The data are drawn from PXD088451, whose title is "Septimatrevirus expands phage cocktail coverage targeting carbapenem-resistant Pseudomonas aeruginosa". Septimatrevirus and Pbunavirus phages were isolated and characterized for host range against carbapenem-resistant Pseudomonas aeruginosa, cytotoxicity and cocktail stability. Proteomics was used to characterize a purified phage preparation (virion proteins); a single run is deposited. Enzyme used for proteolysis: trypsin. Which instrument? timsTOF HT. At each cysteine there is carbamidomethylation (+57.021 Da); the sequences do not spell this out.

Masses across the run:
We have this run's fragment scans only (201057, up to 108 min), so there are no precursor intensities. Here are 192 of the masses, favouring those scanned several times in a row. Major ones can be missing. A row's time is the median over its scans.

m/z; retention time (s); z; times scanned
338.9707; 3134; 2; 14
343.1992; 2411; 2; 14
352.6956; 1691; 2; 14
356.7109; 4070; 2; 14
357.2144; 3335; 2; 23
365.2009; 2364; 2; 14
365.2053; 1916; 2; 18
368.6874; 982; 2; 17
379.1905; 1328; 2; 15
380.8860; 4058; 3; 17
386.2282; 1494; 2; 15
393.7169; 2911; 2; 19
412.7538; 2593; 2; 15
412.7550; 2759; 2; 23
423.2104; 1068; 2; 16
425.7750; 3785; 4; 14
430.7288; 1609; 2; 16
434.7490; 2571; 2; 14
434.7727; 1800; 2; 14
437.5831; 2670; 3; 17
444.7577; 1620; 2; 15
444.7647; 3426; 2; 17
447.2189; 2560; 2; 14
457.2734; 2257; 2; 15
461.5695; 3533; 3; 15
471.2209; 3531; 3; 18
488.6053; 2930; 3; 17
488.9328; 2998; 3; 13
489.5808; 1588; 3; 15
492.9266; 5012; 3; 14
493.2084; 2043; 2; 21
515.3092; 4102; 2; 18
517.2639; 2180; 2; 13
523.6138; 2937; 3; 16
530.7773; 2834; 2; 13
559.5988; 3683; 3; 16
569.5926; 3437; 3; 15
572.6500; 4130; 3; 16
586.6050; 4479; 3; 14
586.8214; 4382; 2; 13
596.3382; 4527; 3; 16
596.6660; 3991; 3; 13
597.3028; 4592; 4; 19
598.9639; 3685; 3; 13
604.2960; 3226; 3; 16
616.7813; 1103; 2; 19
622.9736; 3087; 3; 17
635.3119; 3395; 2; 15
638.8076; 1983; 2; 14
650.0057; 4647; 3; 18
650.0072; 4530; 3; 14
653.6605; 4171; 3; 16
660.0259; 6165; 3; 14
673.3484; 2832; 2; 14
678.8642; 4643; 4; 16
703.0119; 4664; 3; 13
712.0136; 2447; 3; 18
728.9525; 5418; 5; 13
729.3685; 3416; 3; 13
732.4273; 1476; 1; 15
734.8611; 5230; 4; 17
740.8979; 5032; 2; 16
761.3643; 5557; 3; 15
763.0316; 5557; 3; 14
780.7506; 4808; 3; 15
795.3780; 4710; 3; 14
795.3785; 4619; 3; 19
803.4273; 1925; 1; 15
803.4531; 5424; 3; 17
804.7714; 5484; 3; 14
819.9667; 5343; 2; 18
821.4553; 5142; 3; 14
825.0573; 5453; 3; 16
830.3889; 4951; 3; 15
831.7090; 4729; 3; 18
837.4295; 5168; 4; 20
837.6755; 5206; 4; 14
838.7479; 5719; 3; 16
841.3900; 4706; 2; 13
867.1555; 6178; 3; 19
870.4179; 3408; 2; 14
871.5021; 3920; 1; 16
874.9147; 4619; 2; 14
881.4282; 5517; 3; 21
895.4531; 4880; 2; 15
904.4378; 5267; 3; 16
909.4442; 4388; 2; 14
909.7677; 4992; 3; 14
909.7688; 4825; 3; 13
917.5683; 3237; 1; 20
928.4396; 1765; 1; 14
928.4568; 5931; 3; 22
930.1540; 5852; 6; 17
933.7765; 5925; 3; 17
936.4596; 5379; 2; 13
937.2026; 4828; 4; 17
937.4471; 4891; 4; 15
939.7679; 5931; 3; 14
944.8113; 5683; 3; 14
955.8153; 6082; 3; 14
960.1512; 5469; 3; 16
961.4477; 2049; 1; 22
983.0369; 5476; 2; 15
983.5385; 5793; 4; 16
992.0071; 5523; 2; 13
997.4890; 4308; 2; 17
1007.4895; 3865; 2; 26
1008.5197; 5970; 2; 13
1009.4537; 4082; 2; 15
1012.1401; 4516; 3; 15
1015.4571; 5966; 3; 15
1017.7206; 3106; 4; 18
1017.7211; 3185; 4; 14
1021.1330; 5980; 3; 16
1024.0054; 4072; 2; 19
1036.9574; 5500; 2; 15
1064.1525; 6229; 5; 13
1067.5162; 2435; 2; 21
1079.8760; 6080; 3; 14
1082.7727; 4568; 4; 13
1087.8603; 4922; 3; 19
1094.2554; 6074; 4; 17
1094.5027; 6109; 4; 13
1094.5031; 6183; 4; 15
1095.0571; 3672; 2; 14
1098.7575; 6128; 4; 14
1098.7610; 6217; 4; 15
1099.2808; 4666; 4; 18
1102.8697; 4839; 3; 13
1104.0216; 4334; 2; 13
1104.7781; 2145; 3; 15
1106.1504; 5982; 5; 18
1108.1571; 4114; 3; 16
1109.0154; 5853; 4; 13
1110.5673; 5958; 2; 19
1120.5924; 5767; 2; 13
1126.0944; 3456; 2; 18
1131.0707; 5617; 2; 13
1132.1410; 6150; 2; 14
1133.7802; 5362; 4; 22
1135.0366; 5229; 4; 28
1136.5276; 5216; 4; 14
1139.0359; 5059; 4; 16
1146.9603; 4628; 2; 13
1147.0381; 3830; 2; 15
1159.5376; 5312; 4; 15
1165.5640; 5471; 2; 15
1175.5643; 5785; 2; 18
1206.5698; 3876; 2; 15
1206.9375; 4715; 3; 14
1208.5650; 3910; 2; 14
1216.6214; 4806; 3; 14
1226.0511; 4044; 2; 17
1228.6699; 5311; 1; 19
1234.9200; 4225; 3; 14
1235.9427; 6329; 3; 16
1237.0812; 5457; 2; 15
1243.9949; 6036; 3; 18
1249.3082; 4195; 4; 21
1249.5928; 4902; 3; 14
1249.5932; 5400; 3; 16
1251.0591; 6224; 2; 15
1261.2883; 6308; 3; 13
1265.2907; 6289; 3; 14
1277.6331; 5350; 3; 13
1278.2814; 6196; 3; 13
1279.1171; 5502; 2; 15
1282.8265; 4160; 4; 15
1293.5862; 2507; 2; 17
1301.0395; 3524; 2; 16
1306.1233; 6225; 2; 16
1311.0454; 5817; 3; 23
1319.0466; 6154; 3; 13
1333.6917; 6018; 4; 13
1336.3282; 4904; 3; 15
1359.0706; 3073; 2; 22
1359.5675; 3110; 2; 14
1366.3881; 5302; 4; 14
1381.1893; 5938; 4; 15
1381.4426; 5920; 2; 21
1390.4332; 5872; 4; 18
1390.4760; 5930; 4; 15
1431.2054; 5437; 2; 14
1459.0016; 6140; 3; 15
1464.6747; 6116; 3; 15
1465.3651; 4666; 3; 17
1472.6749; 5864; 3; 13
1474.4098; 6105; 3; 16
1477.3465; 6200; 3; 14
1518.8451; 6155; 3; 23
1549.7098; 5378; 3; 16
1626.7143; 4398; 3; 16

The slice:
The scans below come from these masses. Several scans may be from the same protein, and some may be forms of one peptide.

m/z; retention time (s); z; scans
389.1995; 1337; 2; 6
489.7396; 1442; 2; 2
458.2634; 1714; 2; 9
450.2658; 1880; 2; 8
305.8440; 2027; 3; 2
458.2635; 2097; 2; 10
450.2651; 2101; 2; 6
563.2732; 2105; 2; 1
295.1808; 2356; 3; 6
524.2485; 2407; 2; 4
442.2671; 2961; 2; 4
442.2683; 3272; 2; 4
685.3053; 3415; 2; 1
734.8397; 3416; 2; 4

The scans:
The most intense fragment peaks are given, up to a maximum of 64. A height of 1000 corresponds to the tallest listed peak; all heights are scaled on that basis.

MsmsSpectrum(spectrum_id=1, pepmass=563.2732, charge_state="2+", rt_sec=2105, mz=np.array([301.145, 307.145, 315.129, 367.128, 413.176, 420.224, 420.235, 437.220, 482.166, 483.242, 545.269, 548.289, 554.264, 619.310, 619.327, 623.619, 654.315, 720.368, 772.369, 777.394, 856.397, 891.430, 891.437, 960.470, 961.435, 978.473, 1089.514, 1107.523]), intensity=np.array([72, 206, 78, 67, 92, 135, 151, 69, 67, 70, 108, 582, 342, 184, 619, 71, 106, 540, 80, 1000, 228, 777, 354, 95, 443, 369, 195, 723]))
Candidate peptides: {"FSNGTAGALCK": 0.99}
Peaks accounted for: y2 (307.145), y3 (420.224), y9-18^2 (437.220), y5 (548.289), p-18^2 (554.264), y6 (619.327), y7 (720.368), y8 (777.394), y9 (891.437), y10-18 (960.470), b10-18 (961.435), y10 (978.473)

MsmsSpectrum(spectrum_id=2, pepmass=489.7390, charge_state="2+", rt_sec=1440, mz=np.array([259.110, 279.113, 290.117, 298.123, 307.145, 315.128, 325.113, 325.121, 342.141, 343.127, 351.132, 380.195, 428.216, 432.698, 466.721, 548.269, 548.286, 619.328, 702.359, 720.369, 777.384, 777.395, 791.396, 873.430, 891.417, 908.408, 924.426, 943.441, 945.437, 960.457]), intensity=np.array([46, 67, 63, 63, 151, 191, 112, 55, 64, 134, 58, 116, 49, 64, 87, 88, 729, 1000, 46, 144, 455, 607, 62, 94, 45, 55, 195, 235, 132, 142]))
Relative to scan 1, this peptide measures about 147.07 Da lighter. Recurring here: that scan's y2, y5, y6, y7 and y8.
Candidate peptides: {"SNGTAGALCK": 0.99}
Peaks accounted for: y2-17 (290.117), y2 (307.145), b4-18 (342.141), b4-17 (343.127), y8-18^2 (380.195), y5 (548.286), y6 (619.328), y7-18 (702.359), y7 (720.369), y8 (777.395), y9-18 (873.430)

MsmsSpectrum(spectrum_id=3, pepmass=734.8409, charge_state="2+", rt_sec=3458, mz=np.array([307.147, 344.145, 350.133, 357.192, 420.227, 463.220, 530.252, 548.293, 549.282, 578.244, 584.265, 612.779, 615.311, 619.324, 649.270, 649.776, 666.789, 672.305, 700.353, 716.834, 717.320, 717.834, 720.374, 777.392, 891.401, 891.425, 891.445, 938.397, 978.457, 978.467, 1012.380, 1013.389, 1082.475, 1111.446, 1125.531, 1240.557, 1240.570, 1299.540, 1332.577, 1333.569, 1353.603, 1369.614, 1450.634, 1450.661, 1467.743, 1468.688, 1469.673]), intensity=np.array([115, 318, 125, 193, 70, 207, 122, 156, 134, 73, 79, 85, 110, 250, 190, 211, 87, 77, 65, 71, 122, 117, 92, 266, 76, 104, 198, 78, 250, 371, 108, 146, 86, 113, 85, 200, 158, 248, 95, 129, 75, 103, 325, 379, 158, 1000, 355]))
Against scan 1, the neutral mass is about 343.14 Da heavier. The peaks in common include that scan's y2, y3, y5, y6, y7, y8, y9 and y10.
Candidate peptides: {"VEDFSNGTAGALCK": 0.99}
Peaks accounted for: y2 (307.147), b3 (344.145), int. DFS (350.133), y3 (420.227), y5 (548.293), b5 (578.244), y6 (619.324), y7 (720.374), y8 (777.392), y9 (891.445), y10 (978.467), y11 (1125.531), y12 (1240.557), y13 (1369.614)

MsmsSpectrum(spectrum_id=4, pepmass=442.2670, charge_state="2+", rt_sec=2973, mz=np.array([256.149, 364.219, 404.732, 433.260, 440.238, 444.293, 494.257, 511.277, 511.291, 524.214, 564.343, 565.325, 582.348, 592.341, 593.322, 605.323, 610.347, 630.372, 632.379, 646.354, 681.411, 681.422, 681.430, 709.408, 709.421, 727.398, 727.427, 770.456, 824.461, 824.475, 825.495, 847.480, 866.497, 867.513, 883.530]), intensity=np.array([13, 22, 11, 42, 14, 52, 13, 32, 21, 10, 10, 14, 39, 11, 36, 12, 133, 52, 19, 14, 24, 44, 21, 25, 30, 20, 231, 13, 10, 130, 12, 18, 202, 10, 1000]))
Candidate peptides: {"RPWAVVR": 0.99}
Peaks accounted for: y6^2 (364.219), p-18^2 (433.260), b3 (440.238), y4 (444.293), b4-17 (494.257), b4 (511.277), a5 (582.348), b5-18 (592.341), b5-17 (593.322), b5 (610.347), y5 (630.372), a6 (681.422), b6 (709.408), y6 (727.427), p (883.530)

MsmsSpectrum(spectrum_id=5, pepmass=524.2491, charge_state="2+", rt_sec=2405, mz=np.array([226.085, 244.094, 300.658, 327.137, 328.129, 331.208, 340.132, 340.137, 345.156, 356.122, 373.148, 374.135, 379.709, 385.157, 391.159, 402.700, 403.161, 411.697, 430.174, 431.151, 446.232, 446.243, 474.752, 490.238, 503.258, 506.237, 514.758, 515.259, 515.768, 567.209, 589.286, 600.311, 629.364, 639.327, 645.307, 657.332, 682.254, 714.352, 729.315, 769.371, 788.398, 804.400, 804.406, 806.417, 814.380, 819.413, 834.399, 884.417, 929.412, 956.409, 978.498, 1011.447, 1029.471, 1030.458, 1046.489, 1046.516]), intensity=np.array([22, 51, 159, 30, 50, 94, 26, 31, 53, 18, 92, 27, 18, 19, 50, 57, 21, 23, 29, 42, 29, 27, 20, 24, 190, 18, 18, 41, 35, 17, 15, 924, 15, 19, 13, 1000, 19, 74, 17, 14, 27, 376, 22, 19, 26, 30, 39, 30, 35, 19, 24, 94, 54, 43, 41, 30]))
Candidate peptides: {"ENFGPGDVGR": 0.99}
Peaks accounted for: b2-18 (226.085), b2 (244.094), y6^2 (300.658), y3 (331.208), b3-18 (373.148), b3-17 (374.135), b3 (391.159), y8^2 (402.700), b4-18 (430.174), b4-17 (431.151), y4 (446.232), y5 (503.258), y6 (600.311), y7-18 (639.327), y7 (657.332), y8 (804.400)

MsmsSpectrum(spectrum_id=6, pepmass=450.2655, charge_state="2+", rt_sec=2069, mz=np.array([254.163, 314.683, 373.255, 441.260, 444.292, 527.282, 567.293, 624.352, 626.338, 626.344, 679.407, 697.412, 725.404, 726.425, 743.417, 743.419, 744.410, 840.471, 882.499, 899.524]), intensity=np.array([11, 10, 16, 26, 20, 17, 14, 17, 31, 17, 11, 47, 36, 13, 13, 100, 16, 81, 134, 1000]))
Against scan 4, this peptide measures about 16.00 Da heavier. Recurring here: scan 4's y4. Shifted by that mass: that scan's b4 to 527.282, b5 to 626.338, b6 to 725.404, y6 to 743.419.
Candidate peptides: {"RPW[+15.9949]AVVR": 0.85}
Peaks accounted for: b2 (254.163), y3 (373.255), p-18^2 (441.260), y4 (444.292), b4 (527.282), b5 (626.338), a6 (697.412), b6 (725.404), y6 (743.419), p (899.524)

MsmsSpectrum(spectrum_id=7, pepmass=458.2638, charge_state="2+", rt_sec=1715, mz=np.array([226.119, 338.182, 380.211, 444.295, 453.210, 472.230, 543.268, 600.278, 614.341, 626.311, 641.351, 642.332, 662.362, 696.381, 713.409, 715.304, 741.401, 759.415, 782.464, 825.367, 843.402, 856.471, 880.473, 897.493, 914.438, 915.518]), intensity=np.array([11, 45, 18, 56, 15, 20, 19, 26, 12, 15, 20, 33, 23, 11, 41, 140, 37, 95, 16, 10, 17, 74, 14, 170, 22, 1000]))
Compared with scan 4, this peptide measures about 31.99 Da heavier. The peaks in common include that scan's y4. Shifted by that mass: that scan's b3 to 472.230, b4 to 543.268, b5 to 642.332, b6 to 741.401, y5 to 662.362.
Candidate peptides: {"RPW[+31.9898]AVVR": 0.90}
Peaks accounted for: y6^2 (380.211), y4 (444.295), b3 (472.230), b4 (543.268), a5 (614.341), b5 (642.332), y5 (662.362), a6 (713.409), b6 (741.401), y6 (759.415), p (915.518)

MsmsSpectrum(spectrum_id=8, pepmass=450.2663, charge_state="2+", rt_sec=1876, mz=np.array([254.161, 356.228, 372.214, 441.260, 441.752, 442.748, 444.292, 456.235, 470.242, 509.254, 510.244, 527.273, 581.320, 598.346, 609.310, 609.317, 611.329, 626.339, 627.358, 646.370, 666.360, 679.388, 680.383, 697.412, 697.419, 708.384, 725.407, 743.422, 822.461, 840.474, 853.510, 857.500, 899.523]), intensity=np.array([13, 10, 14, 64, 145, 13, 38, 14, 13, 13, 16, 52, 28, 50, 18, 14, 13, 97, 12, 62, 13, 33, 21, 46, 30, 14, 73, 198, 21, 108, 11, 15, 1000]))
Same precursor as scan 6, but 3 min earlier. Recurring here: that scan's b2, b4, b5, b6, y4 and y6.
Candidate peptides: {"RPW[+15.9949]AVVR": 0.90}
Peaks accounted for: b2 (254.161), y3-17 (356.228), y6^2 (372.214), p-18^2 (441.260), p-17^2 (441.752), y4 (444.292), b3 (456.235), int. PW[+15.9949]AV (470.242), b4-18 (509.254), b4-17 (510.244), b4 (527.273), a5 (598.346), b5-17 (609.317), b5 (626.339), y5 (646.370), a6 (697.412), b6-17 (708.384), b6 (725.407), y6 (743.422), p (899.523)

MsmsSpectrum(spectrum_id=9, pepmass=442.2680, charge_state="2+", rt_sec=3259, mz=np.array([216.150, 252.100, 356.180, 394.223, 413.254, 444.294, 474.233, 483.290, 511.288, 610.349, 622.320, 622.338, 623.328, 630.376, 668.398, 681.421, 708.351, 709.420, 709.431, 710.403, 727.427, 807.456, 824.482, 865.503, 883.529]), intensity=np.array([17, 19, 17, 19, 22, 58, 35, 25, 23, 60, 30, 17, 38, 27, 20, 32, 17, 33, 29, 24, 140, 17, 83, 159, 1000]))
Same precursor as scan 4, but 5 min later. The peaks in common include that scan's b4, b5, b6, y4, y5 and y6.
Candidate peptides: {"RPWAVVR": 0.99}
Peaks accounted for: y4 (444.294), b4 (511.288), b5 (610.349), y5 (630.376), a6 (681.421), b6 (709.420), y6-17 (710.403), y6 (727.427), p (883.529)

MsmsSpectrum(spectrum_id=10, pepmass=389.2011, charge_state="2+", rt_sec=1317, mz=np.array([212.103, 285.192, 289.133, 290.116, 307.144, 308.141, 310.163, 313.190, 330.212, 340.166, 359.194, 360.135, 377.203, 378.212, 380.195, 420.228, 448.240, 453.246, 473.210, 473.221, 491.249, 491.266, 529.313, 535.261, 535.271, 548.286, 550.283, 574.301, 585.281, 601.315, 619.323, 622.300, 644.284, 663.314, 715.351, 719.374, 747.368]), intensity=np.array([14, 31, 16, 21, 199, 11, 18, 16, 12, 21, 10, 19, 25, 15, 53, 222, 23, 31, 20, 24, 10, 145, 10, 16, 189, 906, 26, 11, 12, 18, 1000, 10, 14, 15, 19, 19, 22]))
Against scan 2, the neutral mass is about 201.08 Da lighter. Recurring here: that scan's y2, y5 and y6.
Candidate peptides: {"GTAGALCK": 0.99}
Peaks accounted for: b3-18 (212.103), y2-18 (289.133), y2-17 (290.116), y2 (307.144), y6^2 (310.163), int. AGAL (313.190), b5-18 (340.166), p-18^2 (380.195), y3 (420.228), b6-18 (453.246), y4 (491.266), y5 (548.286), y6 (619.323)

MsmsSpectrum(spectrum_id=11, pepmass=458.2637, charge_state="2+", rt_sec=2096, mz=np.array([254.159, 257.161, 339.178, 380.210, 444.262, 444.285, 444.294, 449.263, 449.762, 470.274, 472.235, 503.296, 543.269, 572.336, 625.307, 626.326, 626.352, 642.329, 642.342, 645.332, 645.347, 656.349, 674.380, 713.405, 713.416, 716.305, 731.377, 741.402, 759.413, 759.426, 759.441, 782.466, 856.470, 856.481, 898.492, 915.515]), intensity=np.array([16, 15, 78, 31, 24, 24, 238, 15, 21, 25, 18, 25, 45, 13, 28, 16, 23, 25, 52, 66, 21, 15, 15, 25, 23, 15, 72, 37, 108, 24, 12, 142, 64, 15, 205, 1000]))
Same precursor as scan 7, but 6 min later. Shared peaks include that scan's b3, b4, b5, b6, y4, y6 and y6^2.
Candidate peptides: {"RPW[+31.9898]AVVR": 0.90}
Peaks accounted for: b2 (254.159), y2-17 (257.161), y6^2 (380.210), y4 (444.294), p-18^2 (449.263), b3 (472.235), b4 (543.269), b5-17 (625.307), b5 (642.342), y5-17 (645.332), a6 (713.405), b6 (741.402), y6 (759.413), p (915.515)

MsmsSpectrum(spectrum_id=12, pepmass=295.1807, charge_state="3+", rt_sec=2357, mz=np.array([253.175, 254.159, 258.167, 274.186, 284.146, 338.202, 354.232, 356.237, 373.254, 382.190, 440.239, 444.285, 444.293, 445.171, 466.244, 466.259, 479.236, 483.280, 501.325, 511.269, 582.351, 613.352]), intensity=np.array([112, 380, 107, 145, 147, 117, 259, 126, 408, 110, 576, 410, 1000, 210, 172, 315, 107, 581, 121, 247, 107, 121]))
Same neutral mass as scan 4, at another charge, but 10 min earlier. The peaks in common include that scan's b3, b4 and y4.
Candidate peptides: {"RPWAVVR": 0.95}
Peaks accounted for: b2 (254.159), y2 (274.186), y3 (373.254), b3 (440.239), y4 (444.293), a4 (483.280), b4 (511.269), y5-17 (613.352)

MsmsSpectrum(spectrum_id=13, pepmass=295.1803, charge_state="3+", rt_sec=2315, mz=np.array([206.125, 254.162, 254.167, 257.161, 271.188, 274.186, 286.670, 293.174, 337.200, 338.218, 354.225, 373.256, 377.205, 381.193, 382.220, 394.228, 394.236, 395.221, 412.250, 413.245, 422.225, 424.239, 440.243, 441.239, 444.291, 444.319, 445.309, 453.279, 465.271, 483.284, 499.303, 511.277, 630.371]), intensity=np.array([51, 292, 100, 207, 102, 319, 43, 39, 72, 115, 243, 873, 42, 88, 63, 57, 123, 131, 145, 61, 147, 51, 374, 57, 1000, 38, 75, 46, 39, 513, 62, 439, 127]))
Same neutral mass as scan 4, in a different charge state, but 11 min earlier. The peaks in common include that scan's b3, b4, y4 and y5.
Candidate peptides: {"RPWAVVR": 0.95}
Peaks accounted for: b2 (254.162), y2-17 (257.161), y2 (274.186), y3 (373.256), a3 (412.250), b3-18 (422.225), b3 (440.243), y4 (444.291), a4 (483.284), b4 (511.277), y5 (630.371)

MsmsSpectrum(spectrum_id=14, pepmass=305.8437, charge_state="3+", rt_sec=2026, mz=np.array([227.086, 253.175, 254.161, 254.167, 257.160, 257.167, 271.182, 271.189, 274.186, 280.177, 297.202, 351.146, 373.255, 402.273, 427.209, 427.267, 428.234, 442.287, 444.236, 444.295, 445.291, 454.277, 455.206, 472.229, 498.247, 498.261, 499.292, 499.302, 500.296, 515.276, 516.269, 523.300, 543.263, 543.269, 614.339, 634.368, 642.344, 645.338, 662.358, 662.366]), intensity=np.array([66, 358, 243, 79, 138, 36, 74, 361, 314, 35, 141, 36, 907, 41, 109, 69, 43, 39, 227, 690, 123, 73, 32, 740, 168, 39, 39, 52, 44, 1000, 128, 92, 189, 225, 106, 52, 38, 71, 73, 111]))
The same neutral mass as scan 11, in a different charge state. The peaks in common include scan 11's b2, b3, b4, b5 and y4.
Candidate peptides: {"RPW[+31.9898]AVVR": 0.90}
Peaks accounted for: b2 (254.161), y2-17 (257.160), y2 (274.186), y3 (373.255), y4-17 (427.267), a3 (444.236), y4 (444.295), b3-17 (455.206), b3 (472.229), a4 (515.276), b4 (543.269), a5 (614.339), b5 (642.344), y5-17 (645.338), y5 (662.366)

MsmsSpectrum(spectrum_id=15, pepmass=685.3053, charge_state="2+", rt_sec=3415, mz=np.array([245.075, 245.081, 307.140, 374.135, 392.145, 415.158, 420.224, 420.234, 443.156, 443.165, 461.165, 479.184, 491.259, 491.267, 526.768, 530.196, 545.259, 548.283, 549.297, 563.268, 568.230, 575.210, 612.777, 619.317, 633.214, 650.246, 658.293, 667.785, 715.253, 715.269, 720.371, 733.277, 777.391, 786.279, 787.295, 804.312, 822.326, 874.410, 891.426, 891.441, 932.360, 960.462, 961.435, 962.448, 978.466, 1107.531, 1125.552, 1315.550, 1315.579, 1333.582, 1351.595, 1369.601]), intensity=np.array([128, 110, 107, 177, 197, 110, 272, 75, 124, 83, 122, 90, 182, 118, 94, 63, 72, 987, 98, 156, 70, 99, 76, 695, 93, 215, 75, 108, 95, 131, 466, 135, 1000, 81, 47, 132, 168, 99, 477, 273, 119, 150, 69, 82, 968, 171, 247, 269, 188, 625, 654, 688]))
Compared with scan 3, the neutral mass is about 99.07 Da lighter. The peaks in common include scan 3's y3, y5, y6, y7, y8, y9, y10 and y11. Shifted by that mass: scan 3's b3 to 245.075 (b2 here), b5 to 479.184 (b4 here).
Candidate peptides: {"EDFSNGTAGALCK": 0.99}
Peaks accounted for: b2 (245.075), y2 (307.140), b3-18 (374.135), b3 (392.145), y3 (420.224), b4-18 (461.165), b4 (479.184), y4 (491.267), y5 (548.283), y11^2 (563.268), b5-18 (575.210), y6 (619.317), b6-17 (633.214), b6 (650.246), y7 (720.371), b7-18 (733.277), y8 (777.391), b8-18 (804.312), b8 (822.326), y9-17 (874.410), y9 (891.441), b10-18 (932.360), y10-18 (960.462), y10-17 (961.435), y10 (978.466), y11-18 (1107.531), y11 (1125.552), p (1369.601)

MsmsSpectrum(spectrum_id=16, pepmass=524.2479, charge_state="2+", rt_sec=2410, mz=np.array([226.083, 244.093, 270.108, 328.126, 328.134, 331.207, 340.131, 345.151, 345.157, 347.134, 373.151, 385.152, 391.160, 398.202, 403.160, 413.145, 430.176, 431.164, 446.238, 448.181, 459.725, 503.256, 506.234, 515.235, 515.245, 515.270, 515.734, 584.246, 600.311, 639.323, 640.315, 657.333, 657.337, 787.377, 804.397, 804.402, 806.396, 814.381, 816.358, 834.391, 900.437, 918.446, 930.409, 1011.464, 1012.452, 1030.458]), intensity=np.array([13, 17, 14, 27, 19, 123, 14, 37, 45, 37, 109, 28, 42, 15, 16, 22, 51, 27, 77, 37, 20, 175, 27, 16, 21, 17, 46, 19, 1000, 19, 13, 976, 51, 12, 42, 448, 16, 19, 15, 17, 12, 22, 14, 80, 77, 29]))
Same precursor as scan 5 and at about the same time. Recurring here: that scan's b2, b3, y3, y4, y5, y6, y7 and y8.
Candidate peptides: {"ENFGPGDVGR": 0.99}
Peaks accounted for: b2-18 (226.083), b2 (244.093), int. PGD (270.108), y3 (331.207), b3-18 (373.151), b3 (391.160), b4-18 (430.176), b4-17 (431.164), y4 (446.238), b4 (448.181), y9^2 (459.725), y5 (503.256), p-18^2 (515.245), p-17^2 (515.734), b6-18 (584.246), y6 (600.311), y7-18 (639.323), y7-17 (640.315), y7 (657.333), y8-17 (787.377), y8 (804.402), b8 (816.358), y9-18 (900.437), y9 (918.446)

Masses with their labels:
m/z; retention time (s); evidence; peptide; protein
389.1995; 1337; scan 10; GTAGALCK; Capsid and scaffold protein (A0A6M4B771)
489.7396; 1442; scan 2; SNGTAGALCK; Capsid and scaffold protein (A0A6M4B771)
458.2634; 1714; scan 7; RPW[+31.9898]AVVR; Capsid and scaffold protein (A0A6M4B771)
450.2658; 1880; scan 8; RPW[+15.9949]AVVR; Capsid and scaffold protein (A0A6M4B771)
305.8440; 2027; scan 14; RPW[+31.9898]AVVR; Capsid and scaffold protein (A0A6M4B771)
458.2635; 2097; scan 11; RPW[+31.9898]AVVR; Capsid and scaffold protein (A0A6M4B771)
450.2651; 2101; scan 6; RPW[+15.9949]AVVR; Capsid and scaffold protein (A0A6M4B771)
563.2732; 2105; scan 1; FSNGTAGALCK; Capsid and scaffold protein (A0A6M4B771)
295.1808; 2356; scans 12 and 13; RPWAVVR; Capsid and scaffold protein (A0A6M4B771)
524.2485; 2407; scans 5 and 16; ENFGPGDVGR; -
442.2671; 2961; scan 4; RPWAVVR; Capsid and scaffold protein (A0A6M4B771)
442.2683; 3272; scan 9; RPWAVVR; Capsid and scaffold protein (A0A6M4B771)
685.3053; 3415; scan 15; EDFSNGTAGALCK; Capsid and scaffold protein (A0A6M4B771)
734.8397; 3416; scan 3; VEDFSNGTAGALCK; Capsid and scaffold protein (A0A6M4B771)

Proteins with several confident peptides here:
- Scans 1, 2, 3, 4, 6, 7, 8, 9, 10, 11, 12, 13, 14 and 15: 6 peptides of Capsid and scaffold protein (A0A6M4B771, Pseudomonas phage Epa15). These scans cover residues 358-378 of its 382 residues.